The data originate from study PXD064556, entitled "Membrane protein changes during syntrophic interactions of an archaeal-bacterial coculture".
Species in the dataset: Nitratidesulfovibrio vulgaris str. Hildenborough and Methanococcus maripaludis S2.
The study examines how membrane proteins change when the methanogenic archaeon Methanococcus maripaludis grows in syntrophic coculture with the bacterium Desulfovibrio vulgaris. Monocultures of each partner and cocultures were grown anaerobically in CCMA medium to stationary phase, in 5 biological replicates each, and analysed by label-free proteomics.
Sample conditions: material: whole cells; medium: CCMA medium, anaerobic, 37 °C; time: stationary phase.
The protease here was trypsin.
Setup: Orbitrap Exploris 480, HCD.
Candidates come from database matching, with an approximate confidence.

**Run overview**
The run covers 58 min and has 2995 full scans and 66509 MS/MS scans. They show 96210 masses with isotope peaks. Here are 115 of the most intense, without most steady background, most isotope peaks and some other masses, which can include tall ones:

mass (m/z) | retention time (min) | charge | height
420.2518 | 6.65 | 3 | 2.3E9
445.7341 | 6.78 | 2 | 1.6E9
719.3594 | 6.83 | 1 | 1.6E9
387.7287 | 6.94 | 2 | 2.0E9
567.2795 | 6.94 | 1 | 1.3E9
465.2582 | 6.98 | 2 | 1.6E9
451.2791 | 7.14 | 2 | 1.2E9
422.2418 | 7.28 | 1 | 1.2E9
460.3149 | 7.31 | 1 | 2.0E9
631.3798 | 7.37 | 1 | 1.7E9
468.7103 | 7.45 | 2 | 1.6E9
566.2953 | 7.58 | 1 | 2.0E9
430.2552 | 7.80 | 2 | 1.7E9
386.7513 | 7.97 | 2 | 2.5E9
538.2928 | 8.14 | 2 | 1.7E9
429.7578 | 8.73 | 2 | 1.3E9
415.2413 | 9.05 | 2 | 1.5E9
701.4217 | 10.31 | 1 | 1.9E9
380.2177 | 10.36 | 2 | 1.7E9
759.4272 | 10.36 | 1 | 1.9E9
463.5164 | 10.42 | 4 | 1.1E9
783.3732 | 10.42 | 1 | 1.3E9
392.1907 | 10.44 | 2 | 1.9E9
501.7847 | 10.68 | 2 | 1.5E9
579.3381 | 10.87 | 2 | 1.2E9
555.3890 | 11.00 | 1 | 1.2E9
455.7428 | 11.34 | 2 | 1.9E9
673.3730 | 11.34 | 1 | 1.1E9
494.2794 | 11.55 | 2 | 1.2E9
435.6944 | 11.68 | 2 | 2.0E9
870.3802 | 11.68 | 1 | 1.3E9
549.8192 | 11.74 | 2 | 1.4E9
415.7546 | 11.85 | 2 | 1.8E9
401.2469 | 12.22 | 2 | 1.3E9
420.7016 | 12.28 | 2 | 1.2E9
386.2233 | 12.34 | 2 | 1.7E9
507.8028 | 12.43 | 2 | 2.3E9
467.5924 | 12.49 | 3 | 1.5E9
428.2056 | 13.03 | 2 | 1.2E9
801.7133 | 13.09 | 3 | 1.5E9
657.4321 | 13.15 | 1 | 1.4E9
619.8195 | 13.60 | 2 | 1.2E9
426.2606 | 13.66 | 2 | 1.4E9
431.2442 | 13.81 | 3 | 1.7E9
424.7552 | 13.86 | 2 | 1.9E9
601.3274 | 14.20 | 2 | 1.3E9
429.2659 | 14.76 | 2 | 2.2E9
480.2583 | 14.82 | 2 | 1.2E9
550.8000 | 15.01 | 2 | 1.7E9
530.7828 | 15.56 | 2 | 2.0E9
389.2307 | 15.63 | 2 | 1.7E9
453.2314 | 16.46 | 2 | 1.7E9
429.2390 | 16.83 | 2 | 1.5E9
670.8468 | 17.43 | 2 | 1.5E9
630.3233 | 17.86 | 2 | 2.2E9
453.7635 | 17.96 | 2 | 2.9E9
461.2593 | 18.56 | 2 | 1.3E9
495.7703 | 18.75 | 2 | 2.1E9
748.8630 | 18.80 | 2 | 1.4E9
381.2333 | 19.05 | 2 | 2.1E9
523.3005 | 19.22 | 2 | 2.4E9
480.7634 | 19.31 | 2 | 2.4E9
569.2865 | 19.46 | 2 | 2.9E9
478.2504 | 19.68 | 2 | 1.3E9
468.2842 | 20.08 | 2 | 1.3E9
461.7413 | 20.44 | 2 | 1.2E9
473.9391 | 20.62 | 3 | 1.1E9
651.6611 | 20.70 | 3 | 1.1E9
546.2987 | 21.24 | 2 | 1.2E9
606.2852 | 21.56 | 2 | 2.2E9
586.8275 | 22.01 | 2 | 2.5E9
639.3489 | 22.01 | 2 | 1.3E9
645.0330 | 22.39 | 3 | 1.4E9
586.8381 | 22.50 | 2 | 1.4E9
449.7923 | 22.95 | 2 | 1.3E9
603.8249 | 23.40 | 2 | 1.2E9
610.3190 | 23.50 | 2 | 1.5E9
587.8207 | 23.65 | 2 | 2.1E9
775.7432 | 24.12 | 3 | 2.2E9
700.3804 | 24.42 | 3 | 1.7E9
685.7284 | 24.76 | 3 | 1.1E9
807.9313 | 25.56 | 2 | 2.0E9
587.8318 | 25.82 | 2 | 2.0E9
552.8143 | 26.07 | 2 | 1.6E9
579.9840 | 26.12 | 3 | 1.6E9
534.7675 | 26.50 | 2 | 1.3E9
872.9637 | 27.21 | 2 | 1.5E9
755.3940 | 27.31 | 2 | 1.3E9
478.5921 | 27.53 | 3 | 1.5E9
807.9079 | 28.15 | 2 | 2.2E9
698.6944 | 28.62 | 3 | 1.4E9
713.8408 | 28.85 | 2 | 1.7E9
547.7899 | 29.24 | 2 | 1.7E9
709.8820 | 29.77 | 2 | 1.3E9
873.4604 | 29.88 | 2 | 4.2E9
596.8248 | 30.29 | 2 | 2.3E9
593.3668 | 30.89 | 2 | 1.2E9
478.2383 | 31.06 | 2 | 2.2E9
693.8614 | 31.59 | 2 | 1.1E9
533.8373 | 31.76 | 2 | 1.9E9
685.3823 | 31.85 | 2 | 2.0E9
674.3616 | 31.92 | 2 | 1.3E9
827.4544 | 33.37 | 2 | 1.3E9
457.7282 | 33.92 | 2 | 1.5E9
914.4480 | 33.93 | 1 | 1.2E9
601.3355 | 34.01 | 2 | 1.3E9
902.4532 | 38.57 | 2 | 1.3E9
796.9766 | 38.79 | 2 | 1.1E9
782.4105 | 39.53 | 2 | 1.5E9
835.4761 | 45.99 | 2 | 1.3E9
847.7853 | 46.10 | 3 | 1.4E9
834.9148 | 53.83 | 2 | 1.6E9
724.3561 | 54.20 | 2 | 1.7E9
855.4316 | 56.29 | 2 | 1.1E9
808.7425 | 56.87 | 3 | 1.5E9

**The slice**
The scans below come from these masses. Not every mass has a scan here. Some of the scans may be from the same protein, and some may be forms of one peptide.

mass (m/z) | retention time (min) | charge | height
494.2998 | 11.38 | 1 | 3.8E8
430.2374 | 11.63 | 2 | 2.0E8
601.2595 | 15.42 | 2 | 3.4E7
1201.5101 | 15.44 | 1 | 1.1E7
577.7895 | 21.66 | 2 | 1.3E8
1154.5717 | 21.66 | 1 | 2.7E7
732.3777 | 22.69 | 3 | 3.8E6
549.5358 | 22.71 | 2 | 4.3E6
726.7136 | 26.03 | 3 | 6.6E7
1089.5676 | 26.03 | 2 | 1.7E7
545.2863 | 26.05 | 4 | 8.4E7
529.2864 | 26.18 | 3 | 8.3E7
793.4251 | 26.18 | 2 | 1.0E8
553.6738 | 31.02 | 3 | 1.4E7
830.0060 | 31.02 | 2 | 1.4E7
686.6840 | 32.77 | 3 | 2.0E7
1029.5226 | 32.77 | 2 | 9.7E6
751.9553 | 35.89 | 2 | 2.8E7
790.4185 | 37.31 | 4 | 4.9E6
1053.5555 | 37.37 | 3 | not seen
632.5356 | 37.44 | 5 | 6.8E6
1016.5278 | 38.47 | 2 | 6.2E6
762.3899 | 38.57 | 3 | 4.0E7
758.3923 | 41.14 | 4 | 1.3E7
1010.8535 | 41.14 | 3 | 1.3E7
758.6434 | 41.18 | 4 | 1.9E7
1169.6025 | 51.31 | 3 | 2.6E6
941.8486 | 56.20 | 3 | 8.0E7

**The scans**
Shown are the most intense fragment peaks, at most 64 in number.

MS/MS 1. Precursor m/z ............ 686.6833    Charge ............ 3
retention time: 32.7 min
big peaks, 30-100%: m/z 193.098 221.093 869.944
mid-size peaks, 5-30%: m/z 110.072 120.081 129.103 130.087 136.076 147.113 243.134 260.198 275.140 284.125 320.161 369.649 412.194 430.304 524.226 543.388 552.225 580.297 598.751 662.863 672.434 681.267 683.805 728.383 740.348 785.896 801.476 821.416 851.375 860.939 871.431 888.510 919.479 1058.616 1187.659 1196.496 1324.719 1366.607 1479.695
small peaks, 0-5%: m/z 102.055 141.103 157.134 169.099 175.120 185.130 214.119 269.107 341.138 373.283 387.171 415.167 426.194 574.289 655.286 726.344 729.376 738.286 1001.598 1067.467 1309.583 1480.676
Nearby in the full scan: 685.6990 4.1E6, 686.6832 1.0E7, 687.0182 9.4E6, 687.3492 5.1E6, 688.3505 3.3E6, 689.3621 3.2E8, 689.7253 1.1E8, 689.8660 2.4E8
Peptide: GYVPADMHEGLSEEIGLIK
Probability correct: 0.99
Fragment assignments: 102.055 imm(E), 110.072 imm(H), 129.103 y1-H2O, 130.087 y1-NH3, 136.076 imm(Y), 141.103 int PA-CO, 147.113 y1, 169.099 int PA, 193.098 a2, 221.093 b2, 243.134 int EI, 260.198 y2, 269.107 int MH, 284.125 int PAD, 320.161 b3, 373.283 y3, 415.167 int PADM, 430.304 y4, 543.388 y5, 552.225 int PADMH, 580.297 y16+++, 662.863 y12++, 672.434 y6, 681.267 int PADMHE, 728.383 y13++, 785.896 y14++, 801.476 y7, 821.416 y15++, 860.939 y16-H2O++, 869.944 y16++, 888.510 y8, 919.479 y17++, 1001.598 y9, 1058.616 y10, 1187.659 y11, 1324.719 y12

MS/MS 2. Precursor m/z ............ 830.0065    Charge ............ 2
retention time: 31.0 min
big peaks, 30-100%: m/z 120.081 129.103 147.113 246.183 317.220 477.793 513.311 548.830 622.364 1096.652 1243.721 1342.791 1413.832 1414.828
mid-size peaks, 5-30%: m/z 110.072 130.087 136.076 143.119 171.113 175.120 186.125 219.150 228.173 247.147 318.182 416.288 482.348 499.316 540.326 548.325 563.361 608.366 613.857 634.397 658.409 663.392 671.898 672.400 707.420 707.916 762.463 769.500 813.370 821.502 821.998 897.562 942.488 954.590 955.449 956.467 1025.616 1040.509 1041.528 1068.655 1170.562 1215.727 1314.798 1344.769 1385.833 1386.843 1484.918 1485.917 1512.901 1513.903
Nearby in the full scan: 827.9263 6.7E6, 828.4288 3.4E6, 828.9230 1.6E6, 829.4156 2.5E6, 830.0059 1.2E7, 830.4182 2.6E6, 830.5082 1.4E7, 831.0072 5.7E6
Peptide: RVLLSSLQGAAFVAVK
Probability correct: 0.99
Fragment assignments: 120.081 imm(F), 129.103 y1-H2O, 130.087 y1-NH3, 143.119 int VA-CO, 147.113 y1, 171.113 int VA, 219.150 int FV-CO, 228.173 y2-H2O, 246.183 y2, 247.147 int FV, 317.220 y3, 318.182 int AFV, 416.288 y4, 477.793 b9++, 482.348 b4, 513.311 b10++, 548.830 b11++, 563.361 y5, 613.857 b12-NH3++, 622.364 b12++, 634.397 y6, 663.392 b13-NH3++, 671.898 b13++, 672.400 b13++ isotope, 707.420 b14++, 707.916 b14++ isotope, 762.463 y8, 769.500 b7, 821.502 prec-NH3++, 821.998 prec-NH3++ isotope, 897.562 b8, 1025.616 b10, 1068.655 a11, 1096.652 b11, 1215.727 a12, 1243.721 b12, 1314.798 a13, 1342.791 b13, 1385.833 y14-H2O, 1386.843 y14-H2O isotope, 1413.832 b14, 1414.828 b14 isotope, 1512.901 b15, 1513.903 b15 isotope

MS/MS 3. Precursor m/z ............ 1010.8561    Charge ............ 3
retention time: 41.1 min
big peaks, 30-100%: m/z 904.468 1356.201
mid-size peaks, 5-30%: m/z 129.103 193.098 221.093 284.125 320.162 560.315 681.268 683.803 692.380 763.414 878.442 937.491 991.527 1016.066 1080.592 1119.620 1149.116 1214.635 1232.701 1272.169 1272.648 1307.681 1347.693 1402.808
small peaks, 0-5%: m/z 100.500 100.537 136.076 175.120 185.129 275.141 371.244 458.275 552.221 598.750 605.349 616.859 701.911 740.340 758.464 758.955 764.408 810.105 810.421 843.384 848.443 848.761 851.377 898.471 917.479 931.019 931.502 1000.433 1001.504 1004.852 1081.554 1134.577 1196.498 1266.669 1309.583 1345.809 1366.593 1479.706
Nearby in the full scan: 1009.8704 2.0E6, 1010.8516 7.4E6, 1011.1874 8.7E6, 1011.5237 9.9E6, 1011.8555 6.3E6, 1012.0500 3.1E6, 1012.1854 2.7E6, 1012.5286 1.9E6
Relative to scan 1, this peptide measures about 972.52 Da heavier. The peaks in common include scan 1's b2 and b3. Moved by the same mass, divided by the ion's charge: that scan's y1 to 1119.620 (y10 here), y2 to 1232.701 (y11 here), y3 to 1345.809 (y12 here), y4 to 1402.808 (y13 here), y12++ to 1149.116 (y21++ here).
Peptide: GYVPADMHEGLSEEIGLIKLDASFSPVR
Probability correct: 0.99
Fragment assignments: 136.076 imm(Y), 175.120 y1, 193.098 a2, 221.093 b2, 284.125 int PAD, 320.162 b3, 371.244 y3, 458.275 y4, 560.315 y10++, 605.349 y5, 616.859 y11++, 681.268 int PADMHE, 692.380 y6, 701.911 y13++, 758.464 y14++, 763.414 y7, 843.384 b16++, 878.442 y8, 904.468 y25+++, 931.019 y17++, 937.491 y26+++, 991.527 y9, 1000.433 b9, 1004.852 prec-H2O+++, 1016.066 y19++, 1080.592 y20++, 1119.620 y10, 1134.577 b21++, 1149.116 y21++, 1214.635 y22++, 1232.701 y11, 1272.169 y23++, 1307.681 y24++, 1345.809 y12, 1347.693 y25-NH3++, 1356.201 y25++, 1402.808 y13

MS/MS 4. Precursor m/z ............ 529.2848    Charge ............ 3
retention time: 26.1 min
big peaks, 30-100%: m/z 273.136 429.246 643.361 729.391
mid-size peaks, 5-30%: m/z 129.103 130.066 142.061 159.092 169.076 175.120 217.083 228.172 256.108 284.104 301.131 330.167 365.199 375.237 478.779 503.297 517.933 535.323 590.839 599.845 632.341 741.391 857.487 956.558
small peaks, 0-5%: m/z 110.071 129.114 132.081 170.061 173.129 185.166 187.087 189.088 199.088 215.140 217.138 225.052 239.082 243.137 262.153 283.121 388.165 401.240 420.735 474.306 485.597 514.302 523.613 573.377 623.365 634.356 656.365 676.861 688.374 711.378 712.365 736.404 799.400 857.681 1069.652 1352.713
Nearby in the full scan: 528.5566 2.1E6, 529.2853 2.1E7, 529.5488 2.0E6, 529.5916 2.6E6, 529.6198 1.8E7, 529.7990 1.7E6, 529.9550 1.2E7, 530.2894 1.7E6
Peptide: NWSELVKPEQISR
Probability correct: 0.99
Fragment assignments: 129.114 imm(R), 159.092 imm(W), 175.120 y1, 189.088 int SE-CO, 215.140 int EL-CO, 217.083 int SE, 228.172 int VK, 243.137 int EL, 262.153 y2, 273.136 a2, 283.121 b2-H2O, 284.104 b2-NH3, 301.131 b2, 330.167 int SEL, 365.199 y6++, 375.237 y3, 388.165 b3, 420.735 y7-NH3++, 429.246 y7++, 478.779 y8++, 503.297 y4, 523.613 prec-NH3+++, 535.323 y9++, 590.839 y10-H2O++, 599.845 y10++, 632.341 y5, 634.356 y11-H2O++, 643.361 y11++, 711.378 y6-H2O, 712.365 y6-NH3, 729.391 y6, 736.404 y12++, 857.487 y7, 956.558 y8, 1069.652 y9

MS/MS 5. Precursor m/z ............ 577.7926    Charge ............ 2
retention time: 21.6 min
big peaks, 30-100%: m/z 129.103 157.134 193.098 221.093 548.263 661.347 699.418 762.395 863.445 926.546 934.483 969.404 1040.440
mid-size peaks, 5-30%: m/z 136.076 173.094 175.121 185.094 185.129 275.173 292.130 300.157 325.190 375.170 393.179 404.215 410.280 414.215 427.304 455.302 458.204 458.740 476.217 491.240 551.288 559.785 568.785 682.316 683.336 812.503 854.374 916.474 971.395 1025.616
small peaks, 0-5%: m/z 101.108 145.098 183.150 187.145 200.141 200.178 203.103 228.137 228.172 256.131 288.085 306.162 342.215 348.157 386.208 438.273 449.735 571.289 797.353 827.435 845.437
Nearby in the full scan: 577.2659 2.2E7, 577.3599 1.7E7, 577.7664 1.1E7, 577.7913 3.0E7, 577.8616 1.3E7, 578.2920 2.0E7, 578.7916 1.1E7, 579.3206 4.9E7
Peptide: GYATTIGNAMR
Probability correct: 0.90
Fragment assignments: 136.076 imm(Y), 145.098 int AT-CO, 173.094 int AT, 175.121 y1, 185.094 int TT-H2O, 193.098 a2, 203.103 int TT, 221.093 b2, 292.130 b3, 306.162 y2, 375.170 b4-H2O, 386.208 int TIGN, 393.179 b4, 458.740 y9-H2O++, 476.217 b5-H2O, 491.240 y4, 548.263 y5, 568.785 prec-H2O++, 661.347 y6, 762.395 y7, 845.437 y8-H2O, 863.445 y8, 916.474 y9-H2O, 934.483 y9
Looks chimeric with: IADGDMFEGAK [z=2] - 185.129 b2, 275.173 y3, 300.157 b3, 404.215 y4, 551.288 y5, 797.353 y7, 854.374 y8, 969.404 y9, 1040.440 y10

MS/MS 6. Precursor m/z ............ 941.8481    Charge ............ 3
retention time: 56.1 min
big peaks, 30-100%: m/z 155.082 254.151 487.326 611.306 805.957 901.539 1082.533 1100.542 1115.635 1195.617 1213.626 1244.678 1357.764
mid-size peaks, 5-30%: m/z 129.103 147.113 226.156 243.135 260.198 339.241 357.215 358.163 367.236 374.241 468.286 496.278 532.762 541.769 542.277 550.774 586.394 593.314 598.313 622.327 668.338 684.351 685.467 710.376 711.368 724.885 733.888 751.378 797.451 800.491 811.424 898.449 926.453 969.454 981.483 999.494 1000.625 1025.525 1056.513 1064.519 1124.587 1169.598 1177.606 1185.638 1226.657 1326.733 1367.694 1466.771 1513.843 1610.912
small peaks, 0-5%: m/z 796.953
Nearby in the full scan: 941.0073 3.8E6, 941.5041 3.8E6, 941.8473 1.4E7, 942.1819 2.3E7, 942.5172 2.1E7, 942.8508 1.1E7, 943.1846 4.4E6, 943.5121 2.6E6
Peptide: ISGVQHEFTTIPGVLEDVTDVVLNLK
Probability correct: 0.99
Fragment assignments: 129.103 y1-H2O, 147.113 y1, 155.082 int PG, 243.135 int LE, 254.151 int PGV, 260.198 y2, 357.215 b4, 358.163 int LED, 367.236 int IPGV, 374.241 y3, 487.326 y4, 496.278 int PGVLE, 541.769 b10-H2O++, 550.774 b10++, 586.394 y5, 598.313 b11-H2O++, 611.306 int PGVLED, 622.327 b6, 684.351 b13++, 685.467 y6, 724.885 b14-H2O++, 733.888 b14++, 751.378 b7, 796.953 y15-H2O++, 797.451 y15-NH3++, 800.491 y7, 805.957 y15++, 898.449 b8, 901.539 y8, 981.483 b9-H2O, 999.494 b9, 1082.533 b10-H2O, 1100.542 b10, 1115.635 y10, 1185.638 a11, 1195.617 b11-H2O, 1213.626 b11, 1226.657 y11-H2O, 1244.678 y11, 1357.764 y12, 1367.694 b13, 1466.771 b14, 1513.843 y14, 1610.912 y15

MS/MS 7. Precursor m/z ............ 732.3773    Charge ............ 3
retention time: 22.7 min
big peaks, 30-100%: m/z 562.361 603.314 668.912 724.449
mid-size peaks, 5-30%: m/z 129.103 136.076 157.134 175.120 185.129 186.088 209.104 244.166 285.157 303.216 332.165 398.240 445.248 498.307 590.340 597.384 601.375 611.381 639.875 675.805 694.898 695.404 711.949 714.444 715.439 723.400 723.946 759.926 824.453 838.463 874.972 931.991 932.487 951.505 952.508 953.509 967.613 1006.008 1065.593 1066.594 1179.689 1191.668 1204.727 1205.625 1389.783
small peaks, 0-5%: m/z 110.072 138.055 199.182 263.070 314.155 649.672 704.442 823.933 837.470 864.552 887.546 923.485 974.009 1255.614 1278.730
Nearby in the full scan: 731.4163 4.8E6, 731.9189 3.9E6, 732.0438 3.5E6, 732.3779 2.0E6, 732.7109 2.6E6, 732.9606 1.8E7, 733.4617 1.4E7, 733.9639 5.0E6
Peptide: LAM[+15.9949]DTEEPQ[+0.9840]YLELKVDKR
Probability correct: 0.45
Competing matches: LAM[+15.9949]DTEEPQYLELKVDKR isolated at M+1 - 0.35
Deamidation and a 13C precursor both add about 1 Da.
Fragment assignments (best match): 136.076 imm(Y), 157.134 a2, 175.120 y1, 185.129 b2, 303.216 y2, 314.155 b3-H2O, 332.165 b3, 695.404 y11++, 759.926 y12++, 824.453 y13++, 874.972 y14++, 887.546 y7, 923.485 y15-H2O++, 932.487 y15++, 974.009 y16-CH4SO++, 1006.008 y16++, 1389.783 y11

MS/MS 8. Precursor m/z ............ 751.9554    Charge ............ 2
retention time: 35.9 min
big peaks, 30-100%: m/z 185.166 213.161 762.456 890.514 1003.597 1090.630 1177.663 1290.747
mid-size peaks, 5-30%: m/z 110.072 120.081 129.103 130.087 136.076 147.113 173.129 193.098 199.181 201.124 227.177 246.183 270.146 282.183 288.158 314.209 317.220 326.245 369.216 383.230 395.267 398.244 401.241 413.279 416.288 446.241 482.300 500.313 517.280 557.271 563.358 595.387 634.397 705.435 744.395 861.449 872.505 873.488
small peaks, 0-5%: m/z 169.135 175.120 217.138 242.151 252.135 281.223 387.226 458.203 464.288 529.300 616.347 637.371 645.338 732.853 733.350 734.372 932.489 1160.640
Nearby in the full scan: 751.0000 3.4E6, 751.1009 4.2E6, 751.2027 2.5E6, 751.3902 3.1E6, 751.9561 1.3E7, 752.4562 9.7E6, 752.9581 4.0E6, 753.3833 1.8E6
Against scan 2, the neutral mass is about 156.10 Da lighter. The peaks in common include scan 2's y1, y2, y3, y4, y5, y6 and y8. Moved by the same mass: scan 2's b4 to 326.245 (b3 here).
Peptide: VLLSSLQGAAFVAVK
Probability correct: 0.99
Fragment assignments: 120.081 imm(F), 129.103 y1-H2O, 130.087 y1-NH3, 147.113 y1, 173.129 int LS-CO, 185.166 a2, 199.181 int LL-CO, 201.124 int LS, 213.161 b2, 227.177 int LL, 242.151 int LQ, 246.183 y2, 270.146 int LSS-H2O, 288.158 int LSS, 314.209 int LLS, 317.220 y3, 326.245 b3, 395.267 b4-H2O, 401.241 int LLSS, 413.279 b4, 416.288 y4, 482.300 b5-H2O, 500.313 b5, 563.358 y5, 595.387 b6-H2O, 634.397 y6, 705.435 y7, 762.456 y8, 873.488 y9-NH3, 890.514 y9, 1003.597 y10, 1090.630 y11, 1160.640 y12-NH3, 1177.663 y12, 1290.747 y13

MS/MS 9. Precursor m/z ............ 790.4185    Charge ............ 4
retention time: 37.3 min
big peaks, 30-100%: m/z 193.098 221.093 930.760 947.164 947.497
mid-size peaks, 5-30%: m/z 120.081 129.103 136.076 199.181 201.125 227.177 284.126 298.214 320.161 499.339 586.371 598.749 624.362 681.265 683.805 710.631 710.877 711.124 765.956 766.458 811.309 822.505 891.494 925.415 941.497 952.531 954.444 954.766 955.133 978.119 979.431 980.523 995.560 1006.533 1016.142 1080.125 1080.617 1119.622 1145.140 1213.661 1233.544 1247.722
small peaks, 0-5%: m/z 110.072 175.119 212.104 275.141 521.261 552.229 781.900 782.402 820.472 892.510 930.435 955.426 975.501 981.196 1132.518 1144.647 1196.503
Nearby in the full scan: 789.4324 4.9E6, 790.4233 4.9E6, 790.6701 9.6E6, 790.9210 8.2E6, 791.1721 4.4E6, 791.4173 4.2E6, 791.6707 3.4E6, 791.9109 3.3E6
Compared with scan 3, the neutral mass is about 128.10 Da heavier. Recurring here: that scan's b2 and b3. Shifted by that mass: scan 3's y3 to 499.339 (y4 here), y4 to 586.371 (y5 here), y6 to 820.472 (y7 here), y8 to 1006.533 (y9 here), y9 to 1119.622 (y10 here).
Peptide: GYVPADMHEGLSEEIGLIKLDASFSPVRK
Probability correct: 0.90
Fragment assignments: 110.072 imm(H), 120.081 imm(F), 129.103 y1-H2O, 136.076 imm(Y), 193.098 a2, 221.093 b2, 284.126 int PAD, 320.161 b3, 499.339 y4, 552.229 int PADMH, 586.371 y5, 624.362 y11++, 681.265 int PADMHE, 765.956 y14++, 766.458 y14++ isotope, 820.472 y7, 822.505 y15++, 947.164 y26+++, 947.497 y26+++ isotope, 1006.533 y9, 1080.125 y20++, 1119.622 y10, 1144.647 y21++, 1145.140 y21++ isotope, 1247.722 y11

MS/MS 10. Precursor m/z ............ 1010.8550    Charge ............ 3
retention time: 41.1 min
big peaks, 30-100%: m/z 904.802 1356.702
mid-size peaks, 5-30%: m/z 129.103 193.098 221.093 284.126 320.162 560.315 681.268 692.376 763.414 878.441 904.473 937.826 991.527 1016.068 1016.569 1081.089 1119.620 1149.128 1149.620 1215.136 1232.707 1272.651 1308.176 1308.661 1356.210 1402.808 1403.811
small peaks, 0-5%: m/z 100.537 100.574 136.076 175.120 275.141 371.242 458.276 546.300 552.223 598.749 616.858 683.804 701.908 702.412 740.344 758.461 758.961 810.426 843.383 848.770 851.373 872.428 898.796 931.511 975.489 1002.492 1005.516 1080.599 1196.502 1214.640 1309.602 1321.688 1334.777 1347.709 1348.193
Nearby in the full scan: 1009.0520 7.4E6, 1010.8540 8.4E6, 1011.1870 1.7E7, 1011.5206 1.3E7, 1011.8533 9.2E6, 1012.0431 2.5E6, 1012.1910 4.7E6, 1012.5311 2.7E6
Same precursor as scan 3 and at about the same time. The peaks in common include scan 3's y11, y11++, y13, y13++, y19++, y21++, y22++ and y25+++.
Peptide: GYVPADMHEGLSEEIGLIKLDASFSPVR
Probability correct: 0.99
Fragment assignments: 136.076 imm(Y), 175.120 y1, 193.098 a2, 221.093 b2, 284.126 int PAD, 320.162 b3, 371.242 y3, 458.276 y4, 552.223 int PADMH, 560.315 y10++, 616.858 y11++, 681.268 int PADMHE, 692.376 y6, 701.908 y13++, 702.412 y13++ isotope, 763.414 y7, 843.383 b16++, 878.441 y8, 904.473 y25+++, 991.527 y9, 1016.068 y19++, 1016.569 y19++ isotope, 1119.620 y10, 1149.128 y21++, 1149.620 y21++ isotope, 1214.640 y22++, 1232.707 y11, 1402.808 y13, 1403.811 y13 isotope

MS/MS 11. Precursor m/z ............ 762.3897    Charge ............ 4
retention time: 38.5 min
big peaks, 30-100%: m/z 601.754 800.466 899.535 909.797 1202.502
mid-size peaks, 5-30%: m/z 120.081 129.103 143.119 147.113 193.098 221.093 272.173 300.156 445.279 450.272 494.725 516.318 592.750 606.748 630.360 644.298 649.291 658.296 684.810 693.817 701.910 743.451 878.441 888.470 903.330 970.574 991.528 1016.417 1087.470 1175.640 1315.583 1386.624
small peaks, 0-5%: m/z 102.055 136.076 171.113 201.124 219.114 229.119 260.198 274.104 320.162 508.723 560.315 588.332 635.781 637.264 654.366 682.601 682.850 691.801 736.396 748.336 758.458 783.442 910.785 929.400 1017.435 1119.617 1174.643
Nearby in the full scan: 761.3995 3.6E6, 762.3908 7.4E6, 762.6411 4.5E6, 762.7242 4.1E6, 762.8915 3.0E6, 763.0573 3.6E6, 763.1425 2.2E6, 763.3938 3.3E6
Compared with scan 3, this peptide measures about 15.98 Da heavier. Recurring here: that scan's b2, b3, y8, y9, y10, y10++, y13++ and y14++. Shifted by that mass, divided by the ion's charge: that scan's b9 to 1016.417, y25+++ to 909.797.
Peptide: GYVPADM[+15.9949]HEGLSEEIGLIKLDASFSPVR
Probability correct: 0.90
Fragment assignments: 102.055 imm(E), 120.081 imm(F), 136.076 imm(Y), 193.098 a2, 221.093 b2, 320.162 b3, 560.315 y10++, 682.601 y25++++, 682.850 y25++++ isotope, 701.910 y13++, 758.458 y14++, 878.441 y8, 909.797 y25+++, 991.528 y9, 1016.417 b9, 1119.617 y10
Looks chimeric with: SGETEDHFIADLAVGLNAGQIK [z=3] - 147.113 y1, 260.198 y2, 274.104 b3, 445.279 y4, 516.318 y5, 630.360 y6, 800.466 y8, 899.535 y9, 970.574 y10, 1087.470 b10, 1202.502 b11, 1315.583 b12, 1386.624 b13

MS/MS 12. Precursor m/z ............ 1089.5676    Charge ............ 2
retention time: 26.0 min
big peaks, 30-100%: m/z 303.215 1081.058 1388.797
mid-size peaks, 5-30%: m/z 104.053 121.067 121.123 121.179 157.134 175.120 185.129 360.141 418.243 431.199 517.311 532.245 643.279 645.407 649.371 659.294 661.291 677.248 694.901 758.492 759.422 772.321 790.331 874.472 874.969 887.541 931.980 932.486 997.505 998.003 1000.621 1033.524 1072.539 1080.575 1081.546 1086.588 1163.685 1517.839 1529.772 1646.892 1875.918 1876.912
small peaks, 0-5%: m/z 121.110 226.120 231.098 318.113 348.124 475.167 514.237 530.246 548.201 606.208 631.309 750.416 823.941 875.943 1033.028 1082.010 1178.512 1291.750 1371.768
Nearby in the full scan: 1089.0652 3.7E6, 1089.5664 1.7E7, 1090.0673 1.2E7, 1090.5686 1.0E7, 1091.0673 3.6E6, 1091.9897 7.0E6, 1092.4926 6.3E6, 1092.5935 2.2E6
Peptide: LAMDTEEPQYLELKVDKR
Probability correct: 0.99
Fragment assignments: 104.053 imm(M), 157.134 a2, 175.120 y1, 185.129 b2, 226.120 int PQ, 231.098 int TE, 303.215 y2, 318.113 int AMD, 348.124 int MDT, 360.141 int TEE, 418.243 y3, 431.199 b4, 475.167 int DTEE, 514.237 b5-H2O, 517.311 y4, 532.245 b5, 631.309 int PQYLE, 643.279 b6-H2O, 645.407 y5, 661.291 b6, 694.901 y11++, 750.416 y12-H2O++, 758.492 y6, 759.422 y12++, 772.321 b7-H2O, 790.331 b7, 823.941 y13++, 874.472 y14++, 874.969 y14++ isotope, 887.541 y7, 931.980 y15++, 932.486 y15++ isotope, 997.505 y16++, 998.003 y16++ isotope, 1000.621 y8, 1033.028 y17++, 1033.524 y17++ isotope, 1081.058 prec-NH3++, 1163.685 y9, 1178.512 b10, 1291.750 y10, 1371.768 y11-NH3, 1388.797 y11, 1517.839 y12, 1646.892 y13, 1875.918 b16, 1876.912 b16 isotope

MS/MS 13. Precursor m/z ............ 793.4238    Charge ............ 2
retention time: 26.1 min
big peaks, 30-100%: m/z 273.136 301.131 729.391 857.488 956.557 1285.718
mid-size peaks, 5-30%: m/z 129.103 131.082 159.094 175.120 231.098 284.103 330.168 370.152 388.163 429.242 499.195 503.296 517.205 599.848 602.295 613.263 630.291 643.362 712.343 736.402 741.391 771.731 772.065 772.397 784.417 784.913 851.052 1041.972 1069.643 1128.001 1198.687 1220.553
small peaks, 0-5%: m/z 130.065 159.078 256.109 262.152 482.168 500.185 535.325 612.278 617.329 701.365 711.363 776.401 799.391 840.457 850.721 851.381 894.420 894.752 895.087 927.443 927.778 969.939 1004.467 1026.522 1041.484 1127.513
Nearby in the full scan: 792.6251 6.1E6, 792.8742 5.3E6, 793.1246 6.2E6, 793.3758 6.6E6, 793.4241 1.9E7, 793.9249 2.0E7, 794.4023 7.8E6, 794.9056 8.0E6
Same neutral mass as scan 4, in a different charge state and at about the same time. Recurring here: that scan's y6, y7, y8, y9, y9++, y10++, y11++ and y12++.
Peptide: NWSELVKPEQISR
Probability correct: 0.99
Fragment assignments: 159.094 imm(W), 175.120 y1, 262.152 y2, 273.136 a2, 284.103 b2-NH3, 301.131 b2, 330.168 int SEL, 370.152 b3-H2O, 388.163 b3, 499.195 b4-H2O, 500.185 b4-NH3, 503.296 y4, 517.205 b4, 535.325 y9++, 599.848 y10++, 602.295 a5, 612.278 b5-H2O, 613.263 b5-NH3, 630.291 b5, 643.362 y11++, 729.391 y6, 736.402 y12++, 784.417 prec-H2O++, 784.913 prec-NH3++, 840.457 y7-NH3, 857.488 y7, 956.557 y8, 1069.643 y9, 1198.687 y10, 1285.718 y11

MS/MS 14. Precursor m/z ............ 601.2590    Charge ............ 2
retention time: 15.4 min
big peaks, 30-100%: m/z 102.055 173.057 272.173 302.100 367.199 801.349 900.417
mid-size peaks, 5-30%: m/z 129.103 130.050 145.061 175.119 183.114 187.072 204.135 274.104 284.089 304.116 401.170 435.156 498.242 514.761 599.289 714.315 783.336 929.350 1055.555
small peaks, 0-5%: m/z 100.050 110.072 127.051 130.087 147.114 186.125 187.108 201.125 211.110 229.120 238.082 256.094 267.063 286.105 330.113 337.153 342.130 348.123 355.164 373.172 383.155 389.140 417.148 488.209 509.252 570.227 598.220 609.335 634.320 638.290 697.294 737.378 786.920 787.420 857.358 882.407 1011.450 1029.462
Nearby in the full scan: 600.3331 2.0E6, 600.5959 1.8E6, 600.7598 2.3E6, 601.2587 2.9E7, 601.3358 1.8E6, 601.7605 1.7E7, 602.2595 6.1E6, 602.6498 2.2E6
Peptide: DGEVSDTMYGK
Probability correct: 0.99
Fragment assignments: 102.055 imm(E), 129.103 y1-H2O, 130.087 y1-NH3, 145.061 a2, 147.114 y1, 173.057 b2, 186.125 y2-H2O, 187.072 int GE, 187.108 y2-NH3, 201.125 int EV-CO, 204.135 y2, 211.110 int EV-H2O, 229.120 int EV, 274.104 a3, 284.089 b3-H2O, 286.105 int SDT-H2O, 302.100 b3, 304.116 int SDT, 330.113 int DTM-H2O, 348.123 int DTM, 367.199 y3, 373.172 a4, 383.155 b4-H2O, 401.170 b4, 435.156 int SDTM, 498.242 y4, 599.289 y5, 697.294 y6-NH3, 714.315 y6, 783.336 y7-H2O, 801.349 y7, 882.407 y8-H2O, 900.417 y8, 1011.450 y9-H2O, 1029.462 y9

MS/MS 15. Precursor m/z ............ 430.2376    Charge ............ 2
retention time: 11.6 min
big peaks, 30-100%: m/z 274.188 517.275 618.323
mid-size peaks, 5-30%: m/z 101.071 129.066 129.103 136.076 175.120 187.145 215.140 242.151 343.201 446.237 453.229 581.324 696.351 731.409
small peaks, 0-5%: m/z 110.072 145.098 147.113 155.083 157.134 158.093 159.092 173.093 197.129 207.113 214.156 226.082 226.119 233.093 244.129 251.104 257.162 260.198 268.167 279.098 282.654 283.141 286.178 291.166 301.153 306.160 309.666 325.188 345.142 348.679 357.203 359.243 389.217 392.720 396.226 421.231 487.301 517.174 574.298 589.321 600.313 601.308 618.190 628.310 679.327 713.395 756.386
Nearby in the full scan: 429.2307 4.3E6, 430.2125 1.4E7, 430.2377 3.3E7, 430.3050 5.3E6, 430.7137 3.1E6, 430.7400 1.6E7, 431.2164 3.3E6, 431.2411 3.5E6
Peptide: GAITAGDVR
Probability correct: 0.99
Fragment assignments: 101.071 a2, 129.066 b2, 145.098 int TA-CO, 155.083 int TA-H2O, 158.093 y1-NH3, 173.093 int TA, 175.120 y1, 187.145 int IT-CO, 197.129 int IT-H2O, 214.156 a3, 215.140 int IT, 242.151 b3, 257.162 y2-NH3, 268.167 int AIT-H2O, 274.188 y2, 286.178 int AIT, 301.153 y6-NH3++, 309.666 y6++, 325.188 b4-H2O, 343.201 b4, 345.142 int TAGD, 357.203 y7-H2O++, 389.217 y3, 392.720 y8-H2O++, 396.226 b5-H2O, 421.231 prec-H2O++, 446.237 y4, 517.275 y5, 600.313 y6-H2O, 618.323 y6, 713.395 y7-H2O, 731.409 y7

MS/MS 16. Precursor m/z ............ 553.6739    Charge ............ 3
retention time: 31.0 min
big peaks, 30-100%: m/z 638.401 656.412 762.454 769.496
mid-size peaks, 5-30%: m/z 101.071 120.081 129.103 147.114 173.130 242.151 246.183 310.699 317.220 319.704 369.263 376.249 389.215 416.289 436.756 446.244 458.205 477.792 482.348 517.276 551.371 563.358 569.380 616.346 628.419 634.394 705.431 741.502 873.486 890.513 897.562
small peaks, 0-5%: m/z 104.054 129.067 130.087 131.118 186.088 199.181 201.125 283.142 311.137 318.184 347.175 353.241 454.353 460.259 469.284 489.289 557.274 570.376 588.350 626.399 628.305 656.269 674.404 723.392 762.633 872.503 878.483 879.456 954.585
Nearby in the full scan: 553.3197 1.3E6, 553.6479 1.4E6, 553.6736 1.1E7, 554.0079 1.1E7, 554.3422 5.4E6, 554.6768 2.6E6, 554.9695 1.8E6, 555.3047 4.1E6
The same neutral mass as scan 2, in a different charge state and at about the same time. The peaks in common include that scan's b9++, y1, y2, y3, y4, y5, y6 and y8.
Peptide: RVLLSSLQGAAFVAVK
Probability correct: 0.99
Fragment assignments: 101.071 imm(Q), 120.081 imm(F), 129.067 int GA, 129.103 y1-H2O, 130.087 y1-NH3, 147.114 y1, 173.130 int LS-CO, 186.088 int QG, 201.125 int LS, 242.151 int LQ, 246.183 y2, 317.220 y3, 318.184 int AFV, 319.704 b6-H2O++, 347.175 int GAAF, 369.263 b3, 376.249 b7-H2O++, 416.289 y4, 454.353 a4, 469.284 b9-NH3++, 477.792 b9++, 482.348 b4, 551.371 b5-H2O, 563.358 y5, 569.380 b5, 628.419 a6, 634.394 y6, 638.401 b6-H2O, 656.412 b6, 705.431 y7, 741.502 a7, 762.454 y8, 769.496 b7, 873.486 y9-NH3, 890.513 y9, 897.562 b8, 954.585 b9

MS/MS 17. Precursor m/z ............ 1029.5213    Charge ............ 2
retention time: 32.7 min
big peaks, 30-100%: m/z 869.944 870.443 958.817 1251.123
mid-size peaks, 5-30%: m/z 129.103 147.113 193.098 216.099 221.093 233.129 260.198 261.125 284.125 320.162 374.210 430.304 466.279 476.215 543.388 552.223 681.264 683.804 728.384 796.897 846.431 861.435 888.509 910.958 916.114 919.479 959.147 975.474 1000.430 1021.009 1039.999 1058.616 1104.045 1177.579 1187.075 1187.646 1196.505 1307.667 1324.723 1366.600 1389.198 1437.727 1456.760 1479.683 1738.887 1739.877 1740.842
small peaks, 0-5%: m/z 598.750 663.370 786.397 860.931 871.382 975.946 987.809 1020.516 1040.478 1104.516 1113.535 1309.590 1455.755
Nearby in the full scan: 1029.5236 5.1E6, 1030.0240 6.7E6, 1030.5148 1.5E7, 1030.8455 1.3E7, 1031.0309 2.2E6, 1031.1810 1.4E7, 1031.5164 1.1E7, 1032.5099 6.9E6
The same neutral mass as scan 1, at another charge and at about the same time. Shared peaks include that scan's y5, y8, y10, y11, y12, y13++, y16++ and y17++.
Peptide: GYVPADMHEGLSEEIGLIK
Probability correct: 0.99
Fragment assignments: 129.103 y1-H2O, 147.113 y1, 193.098 a2, 221.093 b2, 260.198 y2, 284.125 int PAD, 320.162 b3, 430.304 y4, 543.388 y5, 552.223 int PADMH, 728.384 y13++, 860.931 y16-H2O++, 861.435 y16-NH3++, 869.944 y16++, 870.443 y16++ isotope, 871.382 b8, 888.509 y8, 910.958 y17-NH3++, 919.479 y17++, 1000.430 b9, 1020.516 prec-H2O++, 1021.009 prec-NH3++, 1058.616 y10, 1187.646 y11, 1324.723 y12, 1455.755 y13, 1456.760 y13 isotope, 1738.887 y16, 1739.877 y16 isotope

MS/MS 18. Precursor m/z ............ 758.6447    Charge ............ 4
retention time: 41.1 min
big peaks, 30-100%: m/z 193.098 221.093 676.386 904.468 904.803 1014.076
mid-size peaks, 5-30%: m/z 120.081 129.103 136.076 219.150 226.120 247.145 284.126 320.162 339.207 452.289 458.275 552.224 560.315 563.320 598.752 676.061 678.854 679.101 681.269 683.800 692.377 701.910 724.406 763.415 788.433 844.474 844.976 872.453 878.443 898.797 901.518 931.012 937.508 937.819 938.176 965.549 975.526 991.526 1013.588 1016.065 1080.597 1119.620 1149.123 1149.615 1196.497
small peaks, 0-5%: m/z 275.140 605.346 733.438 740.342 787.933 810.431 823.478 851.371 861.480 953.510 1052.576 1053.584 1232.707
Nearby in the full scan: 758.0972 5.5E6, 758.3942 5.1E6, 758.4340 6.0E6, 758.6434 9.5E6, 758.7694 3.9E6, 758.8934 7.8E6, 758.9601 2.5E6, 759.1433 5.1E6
Peptide: GYVPADMHEGLSEEIGLIKLDASFSPVR isolated at M+1
Probability correct: 0.99
Fragment assignments: 120.081 imm(F), 136.076 imm(Y), 193.098 a2, 221.093 b2, 284.126 int PAD, 320.162 b3, 458.275 y4, 552.224 int PADMH, 560.315 y10++, 605.346 y5, 681.269 int PADMHE, 692.377 y6, 701.910 y13++, 763.415 y7, 878.443 y8, 904.468 y25+++, 904.803 y25+++ isotope, 931.012 y17++, 991.526 y9, 1016.065 y19++, 1080.597 y20++, 1119.620 y10, 1149.123 y21++, 1149.615 y21++ isotope, 1232.707 y11

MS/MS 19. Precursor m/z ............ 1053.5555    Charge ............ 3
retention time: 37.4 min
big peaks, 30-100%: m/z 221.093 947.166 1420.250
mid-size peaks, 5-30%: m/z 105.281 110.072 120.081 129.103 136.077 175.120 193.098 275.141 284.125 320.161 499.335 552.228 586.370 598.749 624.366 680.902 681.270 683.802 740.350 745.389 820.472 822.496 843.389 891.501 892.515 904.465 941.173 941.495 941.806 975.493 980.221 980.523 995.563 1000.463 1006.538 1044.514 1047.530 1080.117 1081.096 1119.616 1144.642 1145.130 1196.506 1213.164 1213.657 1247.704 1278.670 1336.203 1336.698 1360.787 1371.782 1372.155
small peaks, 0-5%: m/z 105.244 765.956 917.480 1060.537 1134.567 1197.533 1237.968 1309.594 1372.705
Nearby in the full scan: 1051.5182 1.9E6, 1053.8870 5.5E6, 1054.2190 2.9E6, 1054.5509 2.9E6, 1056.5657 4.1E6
Same neutral mass as scan 9, in a different charge state and at about the same time. Recurring here: scan 9's y10, y11, y11++, y14++, y15++, y20++, y21++ and y26+++.
Peptide: GYVPADMHEGLSEEIGLIKLDASFSPVRK
Probability correct: 0.99
Fragment assignments: 110.072 imm(H), 120.081 imm(F), 129.103 y1-H2O, 136.077 imm(Y), 193.098 a2, 221.093 b2, 284.125 int PAD, 320.161 b3, 499.335 y4, 552.228 int PADMH, 586.370 y5, 624.366 y11++, 680.902 y12++, 681.270 int PADMHE, 765.956 y14++, 820.472 y7, 822.496 y15++, 843.389 b16++, 891.501 y8, 947.166 y26+++, 1006.538 y9, 1047.530 prec-H2O+++, 1080.117 y20++, 1119.616 y10, 1134.567 b21++, 1144.642 y21++, 1213.164 y22++, 1213.657 y22++ isotope, 1247.704 y11, 1278.670 y23++, 1336.203 y24++, 1336.698 y24++ isotope, 1360.787 y12, 1420.250 y26++

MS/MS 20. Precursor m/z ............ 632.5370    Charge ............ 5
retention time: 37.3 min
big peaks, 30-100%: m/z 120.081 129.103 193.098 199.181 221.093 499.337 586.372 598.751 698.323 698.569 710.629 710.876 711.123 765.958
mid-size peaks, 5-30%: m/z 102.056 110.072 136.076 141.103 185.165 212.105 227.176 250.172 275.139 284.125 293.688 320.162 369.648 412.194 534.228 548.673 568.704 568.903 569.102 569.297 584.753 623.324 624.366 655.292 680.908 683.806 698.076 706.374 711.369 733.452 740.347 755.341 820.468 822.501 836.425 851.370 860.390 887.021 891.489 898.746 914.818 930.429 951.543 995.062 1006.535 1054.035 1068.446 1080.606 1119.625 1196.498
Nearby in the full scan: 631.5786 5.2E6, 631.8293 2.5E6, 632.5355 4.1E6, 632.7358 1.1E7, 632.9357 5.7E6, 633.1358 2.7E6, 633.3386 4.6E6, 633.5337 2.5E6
Same neutral mass as scan 9, in a different charge state and at about the same time. The peaks in common include scan 9's y4, y5, y7, y9, y10, y11++, y14++ and y15++.
Peptide: GYVPADMHEGLSEEIGLIKLDASFSPVRK
Probability correct: 0.99
Fragment assignments: 102.056 imm(E), 110.072 imm(H), 120.081 imm(F), 129.103 y1-H2O, 136.076 imm(Y), 193.098 a2, 199.181 int LI-CO, 221.093 b2, 227.176 int LI, 250.172 y4++, 284.125 int PAD, 293.688 y5++, 320.162 b3, 499.337 y4, 548.673 y15+++, 568.704 y26^5, 568.903 y26^5 isotope, 569.102 y26^5 2nd isotope, 569.297 y26^5 3rd isotope, 586.372 y5, 624.366 y11++, 680.908 y12++, 765.958 y14++, 820.468 y7, 822.501 y15++, 887.021 y16++, 914.818 y25+++, 951.543 y17++, 995.062 y18++, 1006.535 y9, 1119.625 y10

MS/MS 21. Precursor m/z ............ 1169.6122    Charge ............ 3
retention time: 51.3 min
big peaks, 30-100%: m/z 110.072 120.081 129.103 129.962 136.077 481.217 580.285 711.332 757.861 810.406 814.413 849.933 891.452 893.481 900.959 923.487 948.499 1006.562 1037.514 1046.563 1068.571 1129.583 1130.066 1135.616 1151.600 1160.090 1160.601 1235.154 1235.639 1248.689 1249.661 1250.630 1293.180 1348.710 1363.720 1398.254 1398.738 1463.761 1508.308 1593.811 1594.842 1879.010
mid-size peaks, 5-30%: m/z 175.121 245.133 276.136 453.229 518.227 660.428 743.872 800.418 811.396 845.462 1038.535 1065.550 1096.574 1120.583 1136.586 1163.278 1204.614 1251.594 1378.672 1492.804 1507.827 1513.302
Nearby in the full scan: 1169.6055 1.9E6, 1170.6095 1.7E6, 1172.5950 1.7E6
Peptide: TNQHVMVLNPDQHIATLTEDIELTFELEVR isolated at M+1
Probability correct: 0.90
Fragment assignments: 110.072 imm(H), 120.081 imm(F), 175.121 y1, 453.229 a4, 481.217 b4, 580.285 b5, 711.332 b6, 757.861 b13++, 810.406 b7, 814.413 b14++, 849.933 b15++, 891.452 b16-H2O++, 893.481 y7, 923.487 b8, 948.499 b17-NH3++, 1006.562 y8, 1037.514 b9, 1120.583 y19-NH3++, 1135.616 y9, 1163.278 prec-H2O+++, 1235.154 y21++, 1248.689 y10, 1250.630 b22++, 1348.710 y23++, 1363.720 y11, 1398.254 y24++, 1463.761 y25++, 1513.302 y26++, 1593.811 y13, 1879.010 y16

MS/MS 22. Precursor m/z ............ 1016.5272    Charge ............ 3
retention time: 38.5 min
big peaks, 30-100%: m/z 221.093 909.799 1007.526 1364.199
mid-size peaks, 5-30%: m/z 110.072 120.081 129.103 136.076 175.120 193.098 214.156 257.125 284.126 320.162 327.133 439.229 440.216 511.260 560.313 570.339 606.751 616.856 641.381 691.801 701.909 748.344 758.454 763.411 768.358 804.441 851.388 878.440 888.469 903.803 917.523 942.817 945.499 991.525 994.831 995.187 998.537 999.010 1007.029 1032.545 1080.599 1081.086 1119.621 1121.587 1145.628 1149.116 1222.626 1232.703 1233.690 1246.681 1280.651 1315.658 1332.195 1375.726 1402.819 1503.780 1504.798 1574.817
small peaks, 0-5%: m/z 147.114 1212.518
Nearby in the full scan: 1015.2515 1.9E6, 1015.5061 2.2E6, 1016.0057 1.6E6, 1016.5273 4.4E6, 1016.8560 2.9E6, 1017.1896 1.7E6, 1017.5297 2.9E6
Peptide: GYVPADM[+15.9949]HEGLSEEIGLIKLDASFSPVR isolated at M+1
Probability correct: 0.90
Competing matches: GYVPADMH[+15.9949]EGLSEEIGLIKLDASFSPVR isolated at M+1 - 0.05
The peaks do not settle the modification site.
Fragment assignments (best match): 110.072 imm(H), 120.081 imm(F), 136.076 imm(Y), 175.120 y1, 193.098 a2, 221.093 b2, 284.126 int PAD, 320.162 b3, 560.313 y10++, 616.856 y11++, 701.909 y13++, 758.454 y14++, 763.411 y7, 878.440 y8, 909.799 y25+++, 942.817 y26+++, 991.525 y9, 1119.621 y10, 1149.116 y21++, 1222.626 y22++, 1232.703 y11, 1315.658 y24++, 1332.195 y25-CH4SO++, 1364.199 y25++, 1402.819 y13

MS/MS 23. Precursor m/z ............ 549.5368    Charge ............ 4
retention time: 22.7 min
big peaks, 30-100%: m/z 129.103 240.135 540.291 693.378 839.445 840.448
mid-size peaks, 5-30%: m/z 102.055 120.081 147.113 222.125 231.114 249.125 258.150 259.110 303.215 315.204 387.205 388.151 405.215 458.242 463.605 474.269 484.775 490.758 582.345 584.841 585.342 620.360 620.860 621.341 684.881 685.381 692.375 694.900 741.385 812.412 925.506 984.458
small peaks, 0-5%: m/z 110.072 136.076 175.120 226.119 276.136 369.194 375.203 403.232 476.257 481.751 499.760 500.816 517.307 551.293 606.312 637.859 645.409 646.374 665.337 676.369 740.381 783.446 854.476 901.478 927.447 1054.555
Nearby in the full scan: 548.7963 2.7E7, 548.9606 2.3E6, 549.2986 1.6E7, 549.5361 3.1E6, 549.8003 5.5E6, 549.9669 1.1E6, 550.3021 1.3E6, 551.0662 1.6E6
Peptide: LAM[+15.9949]DTEEPQYLELKVDKR isolated at M+1
Probability correct: 0.90
Fragment assignments: 102.055 imm(E), 136.076 imm(Y), 175.120 y1, 303.215 y2, 463.605 y11+++, 500.816 y8++, 517.307 y4, 582.345 y9++, 637.859 y10-NH3++, 645.409 y5, 646.374 y10++, 694.900 y11++

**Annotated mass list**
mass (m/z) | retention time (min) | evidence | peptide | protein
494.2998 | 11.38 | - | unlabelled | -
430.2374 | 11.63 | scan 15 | GAITAGDVR | rpoA
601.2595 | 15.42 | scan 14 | DGEVSDTMYGK | rpoA
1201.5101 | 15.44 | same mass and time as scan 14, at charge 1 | DGEVSDTMYGK | rpoA
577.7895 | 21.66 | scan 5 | GYATTIGNAMR | rpoA
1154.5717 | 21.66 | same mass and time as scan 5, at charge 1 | GYATTIGNAMR | rpoA
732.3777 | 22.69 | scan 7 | LAM[+15.9949]DTEEPQ[+0.9840]YLELKVDKR (only a guess) | rpoA, if the peptide is right
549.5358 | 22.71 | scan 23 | LAM[+15.9949]DTEEPQYLELKVDKR isolated at M+1 | rpoA
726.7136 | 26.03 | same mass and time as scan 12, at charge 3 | LAMDTEEPQYLELKVDKR | rpoA
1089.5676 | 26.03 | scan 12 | LAMDTEEPQYLELKVDKR | rpoA
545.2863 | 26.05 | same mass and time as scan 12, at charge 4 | LAMDTEEPQYLELKVDKR | rpoA
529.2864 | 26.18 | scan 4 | NWSELVKPEQISR | rpoA
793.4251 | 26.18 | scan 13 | NWSELVKPEQISR | rpoA
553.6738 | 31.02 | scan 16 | RVLLSSLQGAAFVAVK | rpoA
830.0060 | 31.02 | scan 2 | RVLLSSLQGAAFVAVK | rpoA
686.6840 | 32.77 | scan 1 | GYVPADMHEGLSEEIGLIK | rpoA
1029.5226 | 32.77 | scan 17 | GYVPADMHEGLSEEIGLIK | rpoA
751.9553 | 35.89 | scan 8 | VLLSSLQGAAFVAVK | rpoA
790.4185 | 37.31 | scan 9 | GYVPADMHEGLSEEIGLIKLDASFSPVRK | rpoA
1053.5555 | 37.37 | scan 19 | GYVPADMHEGLSEEIGLIKLDASFSPVRK | rpoA
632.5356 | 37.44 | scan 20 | GYVPADMHEGLSEEIGLIKLDASFSPVRK | rpoA
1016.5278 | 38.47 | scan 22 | GYVPADM[+15.9949]HEGLSEEIGLIKLDASFSPVR isolated at M+1 (site uncertain) | rpoA
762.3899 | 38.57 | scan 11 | GYVPADM[+15.9949]HEGLSEEIGLIKLDASFSPVR | rpoA
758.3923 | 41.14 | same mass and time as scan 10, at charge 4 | GYVPADMHEGLSEEIGLIKLDASFSPVR | rpoA
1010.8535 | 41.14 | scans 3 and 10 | GYVPADMHEGLSEEIGLIKLDASFSPVR | rpoA
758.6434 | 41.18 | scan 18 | GYVPADMHEGLSEEIGLIKLDASFSPVR isolated at M+1 | rpoA
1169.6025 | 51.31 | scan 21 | TNQHVMVLNPDQHIATLTEDIELTFELEVR isolated at M+1 | rpoA
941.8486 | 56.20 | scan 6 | ISGVQHEFTTIPGVLEDVTDVVLNLK | rpoA

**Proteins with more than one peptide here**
- Scans 1, 2, 3, 4, 5, 6, 8, 9, 10, 11, 12, 13, 14, 15, 16, 17, 18, 19, 20, 21, 22 and 23: 12 peptides of DNA-directed RNA polymerase subunit alpha (rpoA, Q72CF4, Nitratidesulfovibrio vulgaris). These scans cover residues 14-37, 46-98, 102-158 and 162-190 of its 347 residues. Scan 7 may belong here too.